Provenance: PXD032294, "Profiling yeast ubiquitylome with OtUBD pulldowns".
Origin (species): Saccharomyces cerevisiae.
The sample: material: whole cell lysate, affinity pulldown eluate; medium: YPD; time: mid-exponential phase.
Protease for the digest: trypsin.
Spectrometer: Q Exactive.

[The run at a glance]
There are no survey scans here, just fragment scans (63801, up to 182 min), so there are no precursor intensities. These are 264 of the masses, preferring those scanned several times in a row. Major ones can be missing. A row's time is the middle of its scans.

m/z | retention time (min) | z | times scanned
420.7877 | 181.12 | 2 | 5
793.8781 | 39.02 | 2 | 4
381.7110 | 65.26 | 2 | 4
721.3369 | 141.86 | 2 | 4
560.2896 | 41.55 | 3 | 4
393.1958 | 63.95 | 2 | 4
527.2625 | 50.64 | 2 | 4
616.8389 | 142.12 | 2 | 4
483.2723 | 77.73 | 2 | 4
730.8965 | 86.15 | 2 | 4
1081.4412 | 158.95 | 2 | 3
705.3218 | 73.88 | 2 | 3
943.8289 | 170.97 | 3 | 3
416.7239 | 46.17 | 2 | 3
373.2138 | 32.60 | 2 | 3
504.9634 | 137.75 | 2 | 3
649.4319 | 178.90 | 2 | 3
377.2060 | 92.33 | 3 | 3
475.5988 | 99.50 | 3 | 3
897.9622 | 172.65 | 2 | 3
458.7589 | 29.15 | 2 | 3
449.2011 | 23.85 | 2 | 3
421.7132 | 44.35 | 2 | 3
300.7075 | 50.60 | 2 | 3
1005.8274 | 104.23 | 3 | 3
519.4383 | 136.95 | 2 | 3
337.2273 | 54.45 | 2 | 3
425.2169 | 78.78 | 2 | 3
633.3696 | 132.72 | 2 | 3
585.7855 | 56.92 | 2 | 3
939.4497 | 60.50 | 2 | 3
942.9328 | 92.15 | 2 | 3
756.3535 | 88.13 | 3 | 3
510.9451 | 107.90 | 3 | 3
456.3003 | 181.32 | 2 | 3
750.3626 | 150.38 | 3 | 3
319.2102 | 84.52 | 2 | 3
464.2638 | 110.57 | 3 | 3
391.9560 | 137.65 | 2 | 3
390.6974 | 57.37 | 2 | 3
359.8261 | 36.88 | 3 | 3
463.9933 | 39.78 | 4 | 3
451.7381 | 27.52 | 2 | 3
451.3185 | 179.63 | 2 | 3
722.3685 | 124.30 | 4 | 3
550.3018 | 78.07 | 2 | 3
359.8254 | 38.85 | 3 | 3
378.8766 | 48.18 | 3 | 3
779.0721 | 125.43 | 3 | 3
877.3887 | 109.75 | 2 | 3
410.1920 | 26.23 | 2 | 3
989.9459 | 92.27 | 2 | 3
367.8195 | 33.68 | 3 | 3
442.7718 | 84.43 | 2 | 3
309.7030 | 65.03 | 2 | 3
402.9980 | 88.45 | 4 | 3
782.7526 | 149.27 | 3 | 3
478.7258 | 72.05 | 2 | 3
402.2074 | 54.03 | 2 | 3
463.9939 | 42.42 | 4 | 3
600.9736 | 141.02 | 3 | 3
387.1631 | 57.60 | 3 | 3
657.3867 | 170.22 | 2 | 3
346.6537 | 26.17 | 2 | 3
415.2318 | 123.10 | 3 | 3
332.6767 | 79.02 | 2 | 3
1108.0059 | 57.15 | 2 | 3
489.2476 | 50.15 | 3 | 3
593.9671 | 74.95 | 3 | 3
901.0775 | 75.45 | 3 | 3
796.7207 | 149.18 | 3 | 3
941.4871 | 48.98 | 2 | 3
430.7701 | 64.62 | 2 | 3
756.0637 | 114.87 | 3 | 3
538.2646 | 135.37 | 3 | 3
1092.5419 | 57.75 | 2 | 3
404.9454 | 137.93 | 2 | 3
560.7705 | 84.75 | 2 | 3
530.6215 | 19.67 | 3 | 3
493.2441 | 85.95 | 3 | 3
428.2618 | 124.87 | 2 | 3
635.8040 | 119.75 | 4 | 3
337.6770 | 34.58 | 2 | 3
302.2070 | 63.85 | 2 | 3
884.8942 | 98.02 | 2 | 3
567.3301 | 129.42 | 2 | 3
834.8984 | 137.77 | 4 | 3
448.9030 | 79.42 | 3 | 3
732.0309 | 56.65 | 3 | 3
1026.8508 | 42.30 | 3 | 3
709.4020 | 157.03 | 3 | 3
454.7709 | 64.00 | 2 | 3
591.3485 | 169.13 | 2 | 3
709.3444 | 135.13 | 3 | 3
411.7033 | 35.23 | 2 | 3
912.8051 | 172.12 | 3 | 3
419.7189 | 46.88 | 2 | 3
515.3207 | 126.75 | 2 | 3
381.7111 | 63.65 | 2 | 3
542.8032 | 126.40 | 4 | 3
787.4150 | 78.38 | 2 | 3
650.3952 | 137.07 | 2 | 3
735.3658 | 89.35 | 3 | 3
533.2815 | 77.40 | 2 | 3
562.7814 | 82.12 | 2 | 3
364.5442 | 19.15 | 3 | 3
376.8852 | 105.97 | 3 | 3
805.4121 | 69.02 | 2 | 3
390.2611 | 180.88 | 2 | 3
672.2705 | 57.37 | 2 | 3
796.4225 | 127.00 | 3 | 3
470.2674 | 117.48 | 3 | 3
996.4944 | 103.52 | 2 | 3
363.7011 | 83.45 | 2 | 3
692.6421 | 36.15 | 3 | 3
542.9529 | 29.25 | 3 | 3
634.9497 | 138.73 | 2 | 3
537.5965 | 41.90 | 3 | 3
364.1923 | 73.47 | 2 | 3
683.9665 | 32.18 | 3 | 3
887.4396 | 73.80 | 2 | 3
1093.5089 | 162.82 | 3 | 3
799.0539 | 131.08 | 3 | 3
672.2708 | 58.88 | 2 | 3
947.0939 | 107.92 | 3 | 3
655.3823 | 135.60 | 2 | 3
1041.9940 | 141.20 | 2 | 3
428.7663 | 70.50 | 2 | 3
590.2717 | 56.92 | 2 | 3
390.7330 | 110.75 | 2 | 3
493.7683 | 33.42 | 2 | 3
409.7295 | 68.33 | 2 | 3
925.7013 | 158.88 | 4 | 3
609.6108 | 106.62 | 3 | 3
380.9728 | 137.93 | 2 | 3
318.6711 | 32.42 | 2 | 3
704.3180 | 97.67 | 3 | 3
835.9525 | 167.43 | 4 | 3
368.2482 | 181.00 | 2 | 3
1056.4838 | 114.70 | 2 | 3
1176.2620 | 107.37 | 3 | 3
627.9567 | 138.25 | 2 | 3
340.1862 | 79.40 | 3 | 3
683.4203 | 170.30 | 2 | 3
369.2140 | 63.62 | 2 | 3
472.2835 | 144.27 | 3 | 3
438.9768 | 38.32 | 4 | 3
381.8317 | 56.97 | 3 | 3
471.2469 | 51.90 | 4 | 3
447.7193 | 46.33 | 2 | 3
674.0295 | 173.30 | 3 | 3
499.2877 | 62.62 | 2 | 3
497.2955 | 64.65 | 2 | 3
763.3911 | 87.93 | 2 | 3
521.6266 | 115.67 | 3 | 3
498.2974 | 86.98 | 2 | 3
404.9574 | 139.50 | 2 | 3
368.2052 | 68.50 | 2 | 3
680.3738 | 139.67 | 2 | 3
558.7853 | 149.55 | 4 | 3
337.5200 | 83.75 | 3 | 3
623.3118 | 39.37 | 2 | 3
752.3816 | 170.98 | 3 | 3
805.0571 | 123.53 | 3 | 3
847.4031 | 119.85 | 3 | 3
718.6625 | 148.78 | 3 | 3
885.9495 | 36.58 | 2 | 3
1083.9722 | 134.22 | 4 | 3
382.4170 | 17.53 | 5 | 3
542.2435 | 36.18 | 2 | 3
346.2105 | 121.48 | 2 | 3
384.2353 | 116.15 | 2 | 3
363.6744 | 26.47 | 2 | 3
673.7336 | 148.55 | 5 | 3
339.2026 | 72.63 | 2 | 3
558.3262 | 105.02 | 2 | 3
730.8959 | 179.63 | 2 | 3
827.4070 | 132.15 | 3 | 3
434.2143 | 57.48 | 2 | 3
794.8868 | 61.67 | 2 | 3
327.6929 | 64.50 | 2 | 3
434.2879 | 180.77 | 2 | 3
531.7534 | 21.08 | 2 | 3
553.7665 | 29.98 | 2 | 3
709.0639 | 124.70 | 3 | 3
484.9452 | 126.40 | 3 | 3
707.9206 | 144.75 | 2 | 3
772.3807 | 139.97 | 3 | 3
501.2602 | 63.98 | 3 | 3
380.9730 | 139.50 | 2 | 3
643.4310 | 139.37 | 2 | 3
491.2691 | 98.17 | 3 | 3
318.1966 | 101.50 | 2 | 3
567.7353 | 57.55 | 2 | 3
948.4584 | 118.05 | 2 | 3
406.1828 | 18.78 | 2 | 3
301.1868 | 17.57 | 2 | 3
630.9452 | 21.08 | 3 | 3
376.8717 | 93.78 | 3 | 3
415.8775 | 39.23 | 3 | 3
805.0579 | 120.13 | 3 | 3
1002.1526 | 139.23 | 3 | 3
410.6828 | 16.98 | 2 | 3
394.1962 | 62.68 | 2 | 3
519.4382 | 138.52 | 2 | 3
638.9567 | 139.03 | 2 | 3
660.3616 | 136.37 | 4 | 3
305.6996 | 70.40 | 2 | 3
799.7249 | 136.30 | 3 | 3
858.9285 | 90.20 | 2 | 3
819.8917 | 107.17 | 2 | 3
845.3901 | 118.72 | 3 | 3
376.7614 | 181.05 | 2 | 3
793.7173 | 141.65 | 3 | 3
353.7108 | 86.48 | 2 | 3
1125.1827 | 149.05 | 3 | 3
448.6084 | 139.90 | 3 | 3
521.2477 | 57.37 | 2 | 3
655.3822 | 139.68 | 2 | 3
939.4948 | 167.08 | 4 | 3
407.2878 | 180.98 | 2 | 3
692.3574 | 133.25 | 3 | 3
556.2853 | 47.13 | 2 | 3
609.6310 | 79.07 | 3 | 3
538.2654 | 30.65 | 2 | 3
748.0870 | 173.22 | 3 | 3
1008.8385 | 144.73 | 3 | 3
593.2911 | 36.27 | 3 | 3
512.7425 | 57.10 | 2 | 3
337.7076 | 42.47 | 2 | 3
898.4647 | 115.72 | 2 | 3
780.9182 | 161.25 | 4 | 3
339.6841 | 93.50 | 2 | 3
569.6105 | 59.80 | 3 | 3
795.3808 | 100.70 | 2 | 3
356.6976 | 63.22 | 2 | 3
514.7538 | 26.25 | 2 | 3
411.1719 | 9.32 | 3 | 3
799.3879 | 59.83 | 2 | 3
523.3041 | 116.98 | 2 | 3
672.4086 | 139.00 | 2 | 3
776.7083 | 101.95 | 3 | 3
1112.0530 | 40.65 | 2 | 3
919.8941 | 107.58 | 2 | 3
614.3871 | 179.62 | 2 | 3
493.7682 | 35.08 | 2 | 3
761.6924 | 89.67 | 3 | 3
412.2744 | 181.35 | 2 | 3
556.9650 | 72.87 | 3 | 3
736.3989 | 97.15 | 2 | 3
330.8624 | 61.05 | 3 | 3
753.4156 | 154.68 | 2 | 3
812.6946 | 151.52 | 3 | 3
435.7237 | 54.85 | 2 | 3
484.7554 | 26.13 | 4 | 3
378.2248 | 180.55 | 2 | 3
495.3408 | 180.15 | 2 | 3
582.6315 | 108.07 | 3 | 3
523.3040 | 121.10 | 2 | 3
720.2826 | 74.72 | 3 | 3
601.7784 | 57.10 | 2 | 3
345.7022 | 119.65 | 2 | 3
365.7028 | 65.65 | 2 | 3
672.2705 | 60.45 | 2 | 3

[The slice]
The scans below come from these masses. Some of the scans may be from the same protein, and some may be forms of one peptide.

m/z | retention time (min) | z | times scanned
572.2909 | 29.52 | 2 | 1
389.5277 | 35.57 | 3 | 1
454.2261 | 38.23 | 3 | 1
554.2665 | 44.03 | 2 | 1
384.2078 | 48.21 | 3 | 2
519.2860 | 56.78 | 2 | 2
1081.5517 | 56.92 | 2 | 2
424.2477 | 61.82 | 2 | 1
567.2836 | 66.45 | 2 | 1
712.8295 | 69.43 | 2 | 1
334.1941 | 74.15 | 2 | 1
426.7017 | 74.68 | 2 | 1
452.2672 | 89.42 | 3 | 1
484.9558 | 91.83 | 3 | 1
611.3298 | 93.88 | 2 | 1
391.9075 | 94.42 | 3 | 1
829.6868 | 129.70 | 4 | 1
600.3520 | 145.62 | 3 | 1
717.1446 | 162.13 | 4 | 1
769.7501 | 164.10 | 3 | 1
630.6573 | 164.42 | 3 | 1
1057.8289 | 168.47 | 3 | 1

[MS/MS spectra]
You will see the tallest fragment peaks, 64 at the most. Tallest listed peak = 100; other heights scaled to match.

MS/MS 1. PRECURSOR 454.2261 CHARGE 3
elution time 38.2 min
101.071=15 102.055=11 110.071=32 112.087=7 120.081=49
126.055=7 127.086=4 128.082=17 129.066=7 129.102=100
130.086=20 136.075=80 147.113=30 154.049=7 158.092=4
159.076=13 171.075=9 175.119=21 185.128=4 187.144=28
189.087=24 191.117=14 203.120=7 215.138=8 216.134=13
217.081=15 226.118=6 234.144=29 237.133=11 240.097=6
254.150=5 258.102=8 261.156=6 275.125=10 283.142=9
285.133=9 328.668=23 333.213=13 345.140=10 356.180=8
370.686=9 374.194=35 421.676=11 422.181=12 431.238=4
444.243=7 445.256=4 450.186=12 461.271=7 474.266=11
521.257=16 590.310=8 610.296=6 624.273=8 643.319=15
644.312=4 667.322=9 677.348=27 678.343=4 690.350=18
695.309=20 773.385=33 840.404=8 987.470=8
Assignments:
101.07 → imm. Q
102.06 → imm. E
110.07 → imm. H
120.08 → imm. F
129.10 → y1-18
130.09 → y1-17
136.08 → imm. Y
147.11 → y1
189.09 → internal-SE-28
216.13 → y2-18
217.08 → internal-SE
234.14 → y2
237.13 → b2
275.13 → internal-HH
285.13 → internal-HF
333.21 → y3
345.14 → internal-SEQ
356.18 → b3-18
374.19 → b3
444.24 → y4-17
461.27 → y4
521.26 → b4
590.31 → y5
677.35 → y6
840.40 → y7
987.47 → y8
Suggested sequence: VHHFYSEQVSK
P(correct): 0.99
Protein: Transcriptional regulatory protein UME1 (UME1, Q03010)

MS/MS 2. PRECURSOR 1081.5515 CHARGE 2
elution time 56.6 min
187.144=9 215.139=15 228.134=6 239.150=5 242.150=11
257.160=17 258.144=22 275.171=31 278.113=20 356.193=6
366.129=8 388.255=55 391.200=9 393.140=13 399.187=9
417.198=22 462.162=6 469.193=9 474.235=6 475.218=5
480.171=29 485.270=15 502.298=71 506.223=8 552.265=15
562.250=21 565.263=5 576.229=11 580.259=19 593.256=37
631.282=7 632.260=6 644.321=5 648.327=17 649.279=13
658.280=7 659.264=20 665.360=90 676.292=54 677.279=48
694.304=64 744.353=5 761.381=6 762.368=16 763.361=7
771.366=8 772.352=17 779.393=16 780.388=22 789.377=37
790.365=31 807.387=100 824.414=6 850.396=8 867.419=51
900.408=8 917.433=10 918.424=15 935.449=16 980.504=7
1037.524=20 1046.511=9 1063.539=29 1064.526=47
Assignments: no assignments
Suggested sequence: not identified

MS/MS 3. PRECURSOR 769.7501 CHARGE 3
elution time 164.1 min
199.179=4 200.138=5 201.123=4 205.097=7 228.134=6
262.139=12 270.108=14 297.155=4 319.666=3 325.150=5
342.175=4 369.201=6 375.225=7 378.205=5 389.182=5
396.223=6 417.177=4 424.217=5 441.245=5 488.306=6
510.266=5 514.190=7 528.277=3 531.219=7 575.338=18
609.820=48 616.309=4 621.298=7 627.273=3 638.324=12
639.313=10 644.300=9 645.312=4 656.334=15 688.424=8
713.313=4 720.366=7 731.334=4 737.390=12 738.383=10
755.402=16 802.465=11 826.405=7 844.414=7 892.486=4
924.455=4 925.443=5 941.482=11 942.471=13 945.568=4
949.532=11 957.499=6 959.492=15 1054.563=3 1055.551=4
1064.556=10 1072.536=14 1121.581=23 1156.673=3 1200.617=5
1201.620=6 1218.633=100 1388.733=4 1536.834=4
Assignments:
200.14 → a2
201.12 → internal-LS
205.10 → internal-FG
228.13 → b2
262.14 → y2
270.11 → internal-PGD
325.15 → b3-17
342.18 → b3
375.23 → y3
417.18 → internal-PGDF
424.22 → b4-17
441.25 → b4
488.31 → y4
531.22 → internal-PGDFN
575.34 → y5
609.82 → y11(2+)
638.32 → b6-18
639.31 → b6-17
644.30 → internal-PGDFNL
656.33 → b6
688.42 → y6
802.47 → y7
949.53 → y8
1064.56 → y9
1121.58 → y10
1200.62 → y11-18
1201.62 → y11-18+i
1218.63 → y11
1388.73 → y13
Suggested sequence: QVNVNTIFGLPGDFNLSLLDK selected as M+3
P(correct): 0.99
Protein: Pyruvate decarboxylase isozyme 3 (PDC6, P26263)

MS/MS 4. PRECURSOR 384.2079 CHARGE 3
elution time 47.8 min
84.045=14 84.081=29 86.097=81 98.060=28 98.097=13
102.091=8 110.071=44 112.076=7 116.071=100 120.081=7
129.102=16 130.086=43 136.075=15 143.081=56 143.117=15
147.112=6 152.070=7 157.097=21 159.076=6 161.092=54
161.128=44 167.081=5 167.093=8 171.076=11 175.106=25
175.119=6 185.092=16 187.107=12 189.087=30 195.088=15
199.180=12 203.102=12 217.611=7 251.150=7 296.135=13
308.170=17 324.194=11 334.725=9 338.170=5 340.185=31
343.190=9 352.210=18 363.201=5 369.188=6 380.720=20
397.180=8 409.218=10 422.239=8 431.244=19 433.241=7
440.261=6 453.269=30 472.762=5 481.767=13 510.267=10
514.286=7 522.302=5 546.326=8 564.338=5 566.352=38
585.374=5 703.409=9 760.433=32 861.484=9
Assignments: no assignments
Suggested sequence: no confident match

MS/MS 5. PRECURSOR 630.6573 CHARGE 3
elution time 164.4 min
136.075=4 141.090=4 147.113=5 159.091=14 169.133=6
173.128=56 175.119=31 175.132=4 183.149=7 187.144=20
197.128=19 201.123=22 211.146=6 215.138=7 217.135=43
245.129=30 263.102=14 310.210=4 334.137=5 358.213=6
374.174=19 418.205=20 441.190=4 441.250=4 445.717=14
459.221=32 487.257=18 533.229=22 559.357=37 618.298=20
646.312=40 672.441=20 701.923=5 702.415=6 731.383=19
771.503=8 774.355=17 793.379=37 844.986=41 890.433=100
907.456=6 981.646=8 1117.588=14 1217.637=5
Assignments:
159.09 → imm. W
175.12 → y1
358.21 → internal-LPF
418.21 → y3
445.72 → y7(2+)
533.23 → y4
646.31 → y5
774.36 → b7
793.38 → y6
890.43 → y7
Suggested sequence: MSWQGIALLPFIDQDR
P(correct): 0.90
Protein: 5'-3' exoribonuclease 2 (RAT1, Q02792)

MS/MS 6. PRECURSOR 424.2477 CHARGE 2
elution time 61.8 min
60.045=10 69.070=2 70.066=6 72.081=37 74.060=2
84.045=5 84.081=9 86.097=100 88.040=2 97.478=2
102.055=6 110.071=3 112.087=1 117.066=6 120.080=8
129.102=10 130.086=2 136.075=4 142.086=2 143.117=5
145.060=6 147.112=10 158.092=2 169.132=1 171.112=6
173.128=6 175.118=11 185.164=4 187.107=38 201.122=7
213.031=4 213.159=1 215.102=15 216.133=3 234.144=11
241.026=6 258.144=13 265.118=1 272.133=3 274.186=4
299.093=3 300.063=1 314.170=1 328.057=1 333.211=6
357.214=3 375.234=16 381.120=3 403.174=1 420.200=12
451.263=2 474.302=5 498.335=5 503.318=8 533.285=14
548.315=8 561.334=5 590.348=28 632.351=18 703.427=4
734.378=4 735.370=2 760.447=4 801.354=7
Assignments:
60.05 → a1
72.08 → imm. V
84.08 → imm. K-17
86.10 → imm. L/I
117.07 → a2
129.10 → y1-18
130.09 → y1-17
143.12 → internal-GL-28
145.06 → b2
147.11 → y1
171.11 → internal-GL
173.13 → internal-LS-28
185.16 → internal-IV-28
187.11 → internal-VS
201.12 → internal-LS
213.16 → internal-IV
216.13 → y2-18
234.14 → y2
258.14 → b3
333.21 → y3
357.21 → internal-SGIV
503.32 → y5
590.35 → y6
703.43 → y7
760.45 → y8
Suggested sequence: SGLSGIVSK
P(correct): 0.99
Protein: 5'-3' exoribonuclease 2 (RAT1, Q02792)
Another precursor seems to contribute: DVVLMNR/2 at m/z 423.73, with y1 175.12, b2 215.10, b3 314.17, y3 420.20, y4 533.29, y5 632.35

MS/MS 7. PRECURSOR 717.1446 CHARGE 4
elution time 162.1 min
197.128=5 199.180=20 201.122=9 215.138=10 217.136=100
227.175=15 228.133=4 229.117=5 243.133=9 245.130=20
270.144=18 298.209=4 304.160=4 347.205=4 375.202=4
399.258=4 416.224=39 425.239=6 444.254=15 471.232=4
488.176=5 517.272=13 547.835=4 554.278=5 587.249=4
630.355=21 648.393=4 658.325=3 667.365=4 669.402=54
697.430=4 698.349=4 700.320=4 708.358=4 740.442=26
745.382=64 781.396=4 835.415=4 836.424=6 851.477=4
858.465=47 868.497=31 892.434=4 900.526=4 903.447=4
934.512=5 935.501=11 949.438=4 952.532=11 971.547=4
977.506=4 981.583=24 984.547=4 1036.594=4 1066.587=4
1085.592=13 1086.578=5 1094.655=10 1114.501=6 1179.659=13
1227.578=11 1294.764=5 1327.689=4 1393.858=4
Assignments:
217.14 → a2
245.13 → b2
270.14 → internal-PTA
347.21 → y3
444.25 → y4
547.84 → y10(2+)
669.40 → y6
697.43 → y13(2+)
740.44 → y7
851.48 → y8-17
868.50 → y8
981.58 → y9
1094.66 → y10
1294.76 → y12
1393.86 → y13
Suggested sequence: MISSLFDSGKYEIVSLLLQAPKPTAR selected as M+1
P(correct): 0.90
Protein: AP-3 complex subunit beta (APL6, P46682)

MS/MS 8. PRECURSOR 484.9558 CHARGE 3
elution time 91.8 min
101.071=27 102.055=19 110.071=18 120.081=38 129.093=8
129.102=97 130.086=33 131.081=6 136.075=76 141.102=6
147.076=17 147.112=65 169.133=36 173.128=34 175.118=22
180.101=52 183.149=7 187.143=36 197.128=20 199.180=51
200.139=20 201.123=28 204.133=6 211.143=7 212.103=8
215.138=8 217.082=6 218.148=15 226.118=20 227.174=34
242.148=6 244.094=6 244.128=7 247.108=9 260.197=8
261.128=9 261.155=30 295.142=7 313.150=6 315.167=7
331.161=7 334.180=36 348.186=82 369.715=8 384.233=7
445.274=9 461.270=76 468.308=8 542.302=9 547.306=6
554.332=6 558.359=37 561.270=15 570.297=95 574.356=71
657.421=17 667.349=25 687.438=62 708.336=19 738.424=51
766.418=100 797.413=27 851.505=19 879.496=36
Assignments:
102.06 → imm. E
129.10 → y1-18
130.09 → y1-17
131.08 → y2(2+)
147.11 → y1
169.13 → internal-PV-28
173.13 → internal-IS-28
197.13 → internal-PV
199.18 → internal-LL-28
200.14 → a2
201.12 → internal-IS
227.17 → internal-LL
244.13 → y2-17
261.16 → y2
315.17 → internal-ISN
331.16 → y3-17
334.18 → b6(2+)
348.19 → y3
384.23 → b3
461.27 → y4
542.30 → a5
570.30 → b5
574.36 → y5
667.35 → b6
687.44 → y6
738.42 → a7
766.42 → b7
851.51 → a8
879.50 → b8
Suggested sequence: NIRGEPVLLISNK
P(correct): 0.99
Protein: 5'-3' exoribonuclease 2 (RAT1, Q02792)

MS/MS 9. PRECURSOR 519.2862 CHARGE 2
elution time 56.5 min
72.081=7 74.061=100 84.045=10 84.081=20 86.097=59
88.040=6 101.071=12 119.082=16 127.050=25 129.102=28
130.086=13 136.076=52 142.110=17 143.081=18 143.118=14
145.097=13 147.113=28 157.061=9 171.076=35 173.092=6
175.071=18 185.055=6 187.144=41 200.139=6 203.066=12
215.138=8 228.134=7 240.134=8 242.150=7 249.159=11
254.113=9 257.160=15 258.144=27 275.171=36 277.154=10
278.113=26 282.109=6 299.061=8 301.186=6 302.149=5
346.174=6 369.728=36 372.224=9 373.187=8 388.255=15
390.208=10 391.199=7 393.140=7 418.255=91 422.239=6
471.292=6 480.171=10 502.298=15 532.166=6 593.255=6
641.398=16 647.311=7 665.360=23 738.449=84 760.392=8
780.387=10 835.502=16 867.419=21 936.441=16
Assignments:
72.08 → imm. V
84.08 → imm. K-17
86.10 → imm. L/I
88.04 → a1
129.10 → y1-18
130.09 → y1-17
147.11 → y1
175.07 → a2
185.06 → b2-18
203.07 → b2
228.13 → internal-VAG
282.11 → b3-18
301.19 → y3
369.73 → y8(2+)
372.22 → y4
418.26 → y9(2+)
471.29 → y5
641.40 → y7
738.45 → y8
835.50 → y9
Suggested sequence: DSPPGIVAGPK
P(correct): 0.99
Protein: Ubiquitin-conjugating enzyme E2 7 (UBC7, Q02159)

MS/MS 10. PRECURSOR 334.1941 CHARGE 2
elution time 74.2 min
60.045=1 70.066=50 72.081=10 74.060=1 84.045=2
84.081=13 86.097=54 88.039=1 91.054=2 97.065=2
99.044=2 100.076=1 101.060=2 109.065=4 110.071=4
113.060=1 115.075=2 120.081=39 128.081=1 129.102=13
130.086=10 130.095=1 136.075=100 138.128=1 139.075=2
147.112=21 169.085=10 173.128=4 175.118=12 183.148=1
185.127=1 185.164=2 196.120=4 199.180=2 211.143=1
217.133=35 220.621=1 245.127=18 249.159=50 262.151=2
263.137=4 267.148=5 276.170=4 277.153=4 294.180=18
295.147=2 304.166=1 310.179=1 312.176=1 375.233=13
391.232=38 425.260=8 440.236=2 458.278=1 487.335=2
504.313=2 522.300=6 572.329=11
Assignments: no assignments
Suggested sequence: unidentified

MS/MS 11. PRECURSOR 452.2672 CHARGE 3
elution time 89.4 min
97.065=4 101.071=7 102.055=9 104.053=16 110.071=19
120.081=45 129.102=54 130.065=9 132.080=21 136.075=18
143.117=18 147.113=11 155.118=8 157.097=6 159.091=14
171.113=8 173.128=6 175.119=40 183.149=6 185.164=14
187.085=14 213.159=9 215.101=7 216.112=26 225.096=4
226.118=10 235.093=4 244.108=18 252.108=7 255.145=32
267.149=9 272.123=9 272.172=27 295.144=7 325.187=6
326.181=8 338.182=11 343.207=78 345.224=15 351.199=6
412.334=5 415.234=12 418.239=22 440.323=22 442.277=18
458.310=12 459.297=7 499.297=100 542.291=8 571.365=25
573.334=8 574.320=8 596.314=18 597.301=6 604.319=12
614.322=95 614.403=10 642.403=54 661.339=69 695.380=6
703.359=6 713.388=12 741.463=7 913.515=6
Assignments:
104.05 → imm. M
129.10 → internal-GV-28
143.12 → internal-AV-28
157.10 → internal-GV
171.11 → internal-AV
175.12 → y1
185.16 → internal-VL-28
213.16 → internal-VL
215.10 → internal-VD
255.15 → y2-17
272.12 → internal-VDG
272.17 → y2
325.19 → internal-GVAP
326.18 → y3-17
343.21 → y3
415.23 → internal-LVMA
440.32 → b4
442.28 → y4
499.30 → y5
571.37 → b5
596.31 → y6-18
597.30 → y6-17
614.32 → y6
614.40 → a6
642.40 → b6
695.38 → y7-18
713.39 → y7
741.46 → b7
913.52 → b9
Suggested sequence: KVLVMAVDGVAPR
P(correct): 0.99
Protein: 5'-3' exoribonuclease 2 (RAT1, Q02792)

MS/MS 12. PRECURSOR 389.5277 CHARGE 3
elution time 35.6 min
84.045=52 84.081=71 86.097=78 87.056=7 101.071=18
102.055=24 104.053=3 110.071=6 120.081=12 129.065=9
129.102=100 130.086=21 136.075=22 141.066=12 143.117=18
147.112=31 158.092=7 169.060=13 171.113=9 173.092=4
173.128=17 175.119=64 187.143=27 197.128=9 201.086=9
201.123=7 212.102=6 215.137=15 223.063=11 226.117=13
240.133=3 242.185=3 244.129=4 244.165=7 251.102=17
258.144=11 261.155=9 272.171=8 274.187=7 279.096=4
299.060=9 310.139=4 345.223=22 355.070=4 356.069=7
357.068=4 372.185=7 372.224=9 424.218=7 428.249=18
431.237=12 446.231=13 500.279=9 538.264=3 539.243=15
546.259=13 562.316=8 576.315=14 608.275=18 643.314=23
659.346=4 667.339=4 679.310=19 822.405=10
Assignments:
84.05 → imm. E-18
84.08 → imm. K-17
86.10 → imm. L/I
87.06 → imm. N
102.06 → a1
129.10 → y1-18
130.09 → y1-17
136.08 → imm. Y
147.11 → y1
169.06 → b2-18
244.13 → y2-17
261.16 → y2
372.19 → b7(2+)
424.22 → y3
446.23 → y7-18(2+)
539.24 → y4
667.34 → y5
Suggested sequence: EGAELKDYNK
P(correct): 0.99
Protein: AP-3 complex subunit beta (APL6, P46682)

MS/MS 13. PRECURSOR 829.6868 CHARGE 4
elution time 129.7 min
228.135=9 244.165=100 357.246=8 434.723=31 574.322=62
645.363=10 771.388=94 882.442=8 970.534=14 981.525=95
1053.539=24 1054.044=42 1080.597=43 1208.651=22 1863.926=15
Assignments:
228.14 → internal-VQ
244.17 → y2
357.25 → y3
434.72 → b8(2+)
771.39 → b7
981.53 → b9
1053.54 → y18(2+)
1054.04 → y18(2+)+i
1080.60 → b10
1208.65 → b11
Suggested sequence: KPESISEPLVQPDYTMESQKVEQTVLIPK selected as M+2
P(correct): 0.90
Protein: Transcriptional regulatory protein UME1 (UME1, Q03010)

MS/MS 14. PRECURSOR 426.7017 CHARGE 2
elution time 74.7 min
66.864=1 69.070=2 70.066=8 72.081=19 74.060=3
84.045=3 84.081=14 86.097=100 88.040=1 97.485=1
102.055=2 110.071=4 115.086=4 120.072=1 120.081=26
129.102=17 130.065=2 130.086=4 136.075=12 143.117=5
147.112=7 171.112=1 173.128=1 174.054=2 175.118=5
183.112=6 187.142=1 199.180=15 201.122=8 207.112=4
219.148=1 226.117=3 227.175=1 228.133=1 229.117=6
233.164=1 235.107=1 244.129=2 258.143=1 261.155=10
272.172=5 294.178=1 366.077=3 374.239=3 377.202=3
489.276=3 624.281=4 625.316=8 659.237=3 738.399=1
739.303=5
Assignments:
74.06 → imm. T
84.08 → imm. K-17
86.10 → imm. L/I
88.04 → imm. D
129.10 → y1-18
130.09 → y1-17
147.11 → y1
201.12 → a2
228.13 → internal-IN
229.12 → b2
244.13 → y2-17
261.16 → y2
366.08 → internal-DC(+45.99)T
374.24 → y3
624.28 → y5
739.30 → y6
Suggested sequence: LDC(+45.99)TINK
P(correct): 0.99
Protein: U3 small nucleolar RNA-associated protein 5 (UTP5, Q04177)

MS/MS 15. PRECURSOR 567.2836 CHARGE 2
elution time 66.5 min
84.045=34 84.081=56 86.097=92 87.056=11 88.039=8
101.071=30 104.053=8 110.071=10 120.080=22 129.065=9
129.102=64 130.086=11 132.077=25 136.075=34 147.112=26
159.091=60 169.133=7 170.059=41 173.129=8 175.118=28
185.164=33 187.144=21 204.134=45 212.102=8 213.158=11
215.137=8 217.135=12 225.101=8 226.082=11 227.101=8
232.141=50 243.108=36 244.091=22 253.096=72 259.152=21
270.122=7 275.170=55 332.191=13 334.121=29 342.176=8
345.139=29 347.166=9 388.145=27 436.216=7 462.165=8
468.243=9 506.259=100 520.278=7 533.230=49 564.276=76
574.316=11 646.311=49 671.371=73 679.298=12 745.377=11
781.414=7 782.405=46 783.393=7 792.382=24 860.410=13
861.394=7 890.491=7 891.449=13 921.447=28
Assignments:
84.05 → imm. E-18
86.10 → imm. L/I
87.06 → a1
88.04 → imm. D
101.07 → imm. Q
136.08 → imm. Y
175.12 → y1
225.10 → b2-18
226.08 → b2-17
243.11 → b2
342.18 → b3
564.28 → y4
679.30 → y5
792.38 → y6
891.45 → y7
Suggested sequence: NQVLDPYER
P(correct): 0.99
Protein: Conserved oligomeric Golgi complex subunit 5 (COG5, P53951)

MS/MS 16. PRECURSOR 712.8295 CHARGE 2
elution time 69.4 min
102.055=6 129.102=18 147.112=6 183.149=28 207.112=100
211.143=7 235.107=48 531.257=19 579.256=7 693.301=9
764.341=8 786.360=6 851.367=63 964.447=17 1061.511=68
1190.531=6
Assignments:
102.06 → imm. E
129.10 → y1-18
147.11 → y1
183.15 → internal-PL-28
207.11 → a2
211.14 → internal-PL
235.11 → b2
531.26 → y10(2+)
579.26 → y5
693.30 → y6
764.34 → y7
851.37 → y8
964.45 → y9
1061.51 → y10
1190.53 → y11
Suggested sequence: SFEPLSANSSEEK
P(correct): 0.99
Protein: GTPase-activating protein GYP2 (MDR1, P53258)

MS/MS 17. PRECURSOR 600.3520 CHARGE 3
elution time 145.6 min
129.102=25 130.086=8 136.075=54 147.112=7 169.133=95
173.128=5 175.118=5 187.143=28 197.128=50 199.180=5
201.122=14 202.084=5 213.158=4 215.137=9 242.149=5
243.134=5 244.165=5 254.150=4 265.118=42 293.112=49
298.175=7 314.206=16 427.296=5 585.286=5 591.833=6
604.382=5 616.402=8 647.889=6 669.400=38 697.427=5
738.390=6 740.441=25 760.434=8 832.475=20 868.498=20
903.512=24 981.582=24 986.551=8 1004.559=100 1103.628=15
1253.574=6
Assignments:
136.08 → imm. Y
175.12 → y1
265.12 → a2
293.11 → b2
314.21 → internal-SLL
604.38 → y11(2+)
647.89 → y12(2+)
669.40 → y6
697.43 → y13(2+)
740.44 → y7
868.50 → y8
981.58 → y9
Suggested sequence: YEIVSLLLQAPKPTAR
P(correct): 0.99
Protein: AP-3 complex subunit beta (APL6, P46682)

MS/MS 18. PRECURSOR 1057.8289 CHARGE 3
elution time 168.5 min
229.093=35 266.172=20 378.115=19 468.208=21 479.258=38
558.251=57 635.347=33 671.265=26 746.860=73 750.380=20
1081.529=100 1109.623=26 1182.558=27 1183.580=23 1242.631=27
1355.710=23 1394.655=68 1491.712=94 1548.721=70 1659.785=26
Assignments:
229.09 → internal-NN
378.12 → internal-DC(+45.99)L
479.26 → y4
558.25 → b5
635.35 → y6
750.38 → y7
1081.53 → y10
1182.56 → y11
1394.66 → y13
1491.71 → y14
1548.72 → y15
1659.79 → y16-17
Suggested sequence: SENNIFIWDC(+45.99)LIQGPPDTPYADGVFNAK selected as M+1
P(correct): 0.90
Protein: Ubiquitin-conjugating enzyme E2 7 (UBC7, Q02159)

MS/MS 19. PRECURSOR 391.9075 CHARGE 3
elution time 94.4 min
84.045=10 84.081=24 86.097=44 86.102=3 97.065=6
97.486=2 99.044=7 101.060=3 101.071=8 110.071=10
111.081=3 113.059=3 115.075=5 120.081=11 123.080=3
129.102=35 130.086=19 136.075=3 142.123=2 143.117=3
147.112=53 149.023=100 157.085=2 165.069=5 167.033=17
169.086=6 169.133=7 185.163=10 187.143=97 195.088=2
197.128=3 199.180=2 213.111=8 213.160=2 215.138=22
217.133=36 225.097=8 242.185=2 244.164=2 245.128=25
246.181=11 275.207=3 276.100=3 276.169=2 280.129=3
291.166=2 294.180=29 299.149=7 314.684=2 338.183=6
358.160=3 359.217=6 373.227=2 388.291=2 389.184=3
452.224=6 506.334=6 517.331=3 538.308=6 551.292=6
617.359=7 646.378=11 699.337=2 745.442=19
Assignments:
84.05 → imm. E-18
84.08 → imm. K-17
86.10 → imm. L/I
129.10 → y1-18
130.09 → y1-17
147.11 → y1
187.14 → a2
197.13 → b2-18
215.14 → b2
275.21 → y2
314.68 → y5-18(2+)
358.16 → internal-VEE
373.23 → y6(2+)
388.29 → y3
517.33 → y4
646.38 → y5
745.44 → y6
Suggested sequence: TLTLVEELKK
P(correct): 0.99
Protein: Membrane-anchored lipid-binding protein LAM1 (LAM1, P38851)

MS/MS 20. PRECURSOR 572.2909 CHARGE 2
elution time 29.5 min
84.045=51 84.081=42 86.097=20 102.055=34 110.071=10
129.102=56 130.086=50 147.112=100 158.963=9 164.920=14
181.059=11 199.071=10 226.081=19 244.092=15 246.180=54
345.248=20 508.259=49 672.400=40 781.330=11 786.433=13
Assignments:
84.05 → imm. E-18
84.08 → imm. K-17
102.06 → a1
129.10 → y1-18
130.09 → y1-17
147.11 → y1
226.08 → b2-18
244.09 → b2
246.18 → y2
345.25 → y3
672.40 → y6
Suggested sequence: ENNNNNVVVK
P(correct): 0.99
Protein: 5'-3' exoribonuclease 2 (RAT1, Q02792)

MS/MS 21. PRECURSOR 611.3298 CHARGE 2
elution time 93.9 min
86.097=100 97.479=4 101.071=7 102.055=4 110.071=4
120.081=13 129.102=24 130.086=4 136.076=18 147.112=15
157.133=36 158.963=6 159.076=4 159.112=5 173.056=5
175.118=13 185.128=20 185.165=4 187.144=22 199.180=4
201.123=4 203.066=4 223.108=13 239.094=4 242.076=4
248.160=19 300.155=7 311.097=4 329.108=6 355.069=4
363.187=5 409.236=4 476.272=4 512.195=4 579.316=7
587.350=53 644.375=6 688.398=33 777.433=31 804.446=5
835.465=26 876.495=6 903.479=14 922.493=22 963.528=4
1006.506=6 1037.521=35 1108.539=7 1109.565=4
Assignments:
86.10 → imm. L/I
120.08 → imm. F
157.13 → a2
175.12 → y1
185.13 → b2
203.07 → internal-DS
300.16 → b3
587.35 → y5
688.40 → y6
835.47 → y7
922.49 → y8
1037.52 → y9
Suggested sequence: LADSFTPTLTR
P(correct): 0.99
Protein: GTPase-activating protein GYP2 (MDR1, P53258)

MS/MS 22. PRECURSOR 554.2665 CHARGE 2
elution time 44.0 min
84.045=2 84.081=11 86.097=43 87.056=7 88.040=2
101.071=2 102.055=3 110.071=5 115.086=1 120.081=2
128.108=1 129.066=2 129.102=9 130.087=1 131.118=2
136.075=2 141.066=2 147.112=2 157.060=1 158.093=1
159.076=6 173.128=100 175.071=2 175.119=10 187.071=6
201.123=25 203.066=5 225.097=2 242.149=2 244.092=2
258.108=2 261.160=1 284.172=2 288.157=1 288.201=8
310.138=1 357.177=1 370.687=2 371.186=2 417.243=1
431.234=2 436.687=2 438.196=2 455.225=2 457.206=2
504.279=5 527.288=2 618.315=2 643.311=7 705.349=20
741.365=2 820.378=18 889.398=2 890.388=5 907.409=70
Assignments:
84.05 → imm. E-18
86.10 → imm. L/I
87.06 → imm. N
88.04 → imm. D
102.06 → imm. E
158.09 → y1-17
173.13 → a2
175.07 → internal-SD-28
175.12 → y1
201.12 → b2
203.07 → internal-SD
288.16 → b3
288.20 → y2
417.24 → y3
504.28 → y4
618.32 → y5
705.35 → y6
820.38 → y7
889.40 → y8-18
890.39 → y8-17
907.41 → y8
Suggested sequence: SLSDSNSELR
P(correct): 0.99
Protein: AP-3 complex subunit beta (APL6, P46682)

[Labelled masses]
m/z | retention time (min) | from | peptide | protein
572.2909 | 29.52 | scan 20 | ENNNNNVVVK | RAT1
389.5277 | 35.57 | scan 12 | EGAELKDYNK | APL6
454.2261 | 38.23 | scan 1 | VHHFYSEQVSK | UME1
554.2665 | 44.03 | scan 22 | SLSDSNSELR | APL6
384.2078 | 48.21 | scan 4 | unknown | -
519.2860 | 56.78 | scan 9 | DSPPGIVAGPK | UBC7
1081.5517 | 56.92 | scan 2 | unknown | -
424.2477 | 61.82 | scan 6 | SGLSGIVSK | RAT1
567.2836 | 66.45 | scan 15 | NQVLDPYER | COG5
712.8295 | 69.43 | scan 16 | SFEPLSANSSEEK | MDR1
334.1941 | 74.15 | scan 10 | unknown | -
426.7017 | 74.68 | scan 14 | LDC(+45.99)TINK | UTP5
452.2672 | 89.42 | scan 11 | KVLVMAVDGVAPR | RAT1
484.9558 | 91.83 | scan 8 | NIRGEPVLLISNK | RAT1
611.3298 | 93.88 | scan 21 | LADSFTPTLTR | MDR1
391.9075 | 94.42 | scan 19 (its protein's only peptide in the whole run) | TLTLVEELKK | LAM1 (rests on one peptide)
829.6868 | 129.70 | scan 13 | KPESISEPLVQPDYTMESQKVEQTVLIPK selected as M+2 | UME1
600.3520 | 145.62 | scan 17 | YEIVSLLLQAPKPTAR | APL6
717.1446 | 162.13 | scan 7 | MISSLFDSGKYEIVSLLLQAPKPTAR selected as M+1 | APL6
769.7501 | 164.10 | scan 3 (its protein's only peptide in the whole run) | QVNVNTIFGLPGDFNLSLLDK selected as M+3 | PDC6 (rests on one peptide)
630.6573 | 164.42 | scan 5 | MSWQGIALLPFIDQDR | RAT1
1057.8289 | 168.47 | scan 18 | SENNIFIWDC(+45.99)LIQGPPDTPYADGVFNAK selected as M+1 | UBC7

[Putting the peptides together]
- Scans 1 and 13: 2 peptides of Transcriptional regulatory protein UME1 (UME1, Q03010). These scans cover residues 94-122 and 336-346 of its 460 residues.
- Scans 5, 6, 8, 11 and 20: 5 peptides of 5'-3' exoribonuclease 2 (RAT1, Q02792). These scans cover residues 95-107, 730-745, 765-777, 792-801 and 807-815 of its 1006 residues.
- Scans 7, 12, 17 and 22: 4 peptides of AP-3 complex subunit beta (APL6, P46682). These scans cover residues 126-135, 613-638 and 680-689 of its 809 residues.
- Scans 9 and 18: 2 peptides of Ubiquitin-conjugating enzyme E2 7 (UBC7, Q02159). These scans cover residues 19-57 of its 165 residues.
- Scans 16 and 21: 2 peptides of GTPase-activating protein GYP2 (MDR1, P53258). These scans cover residues 17-27 and 930-942 of its 950 residues.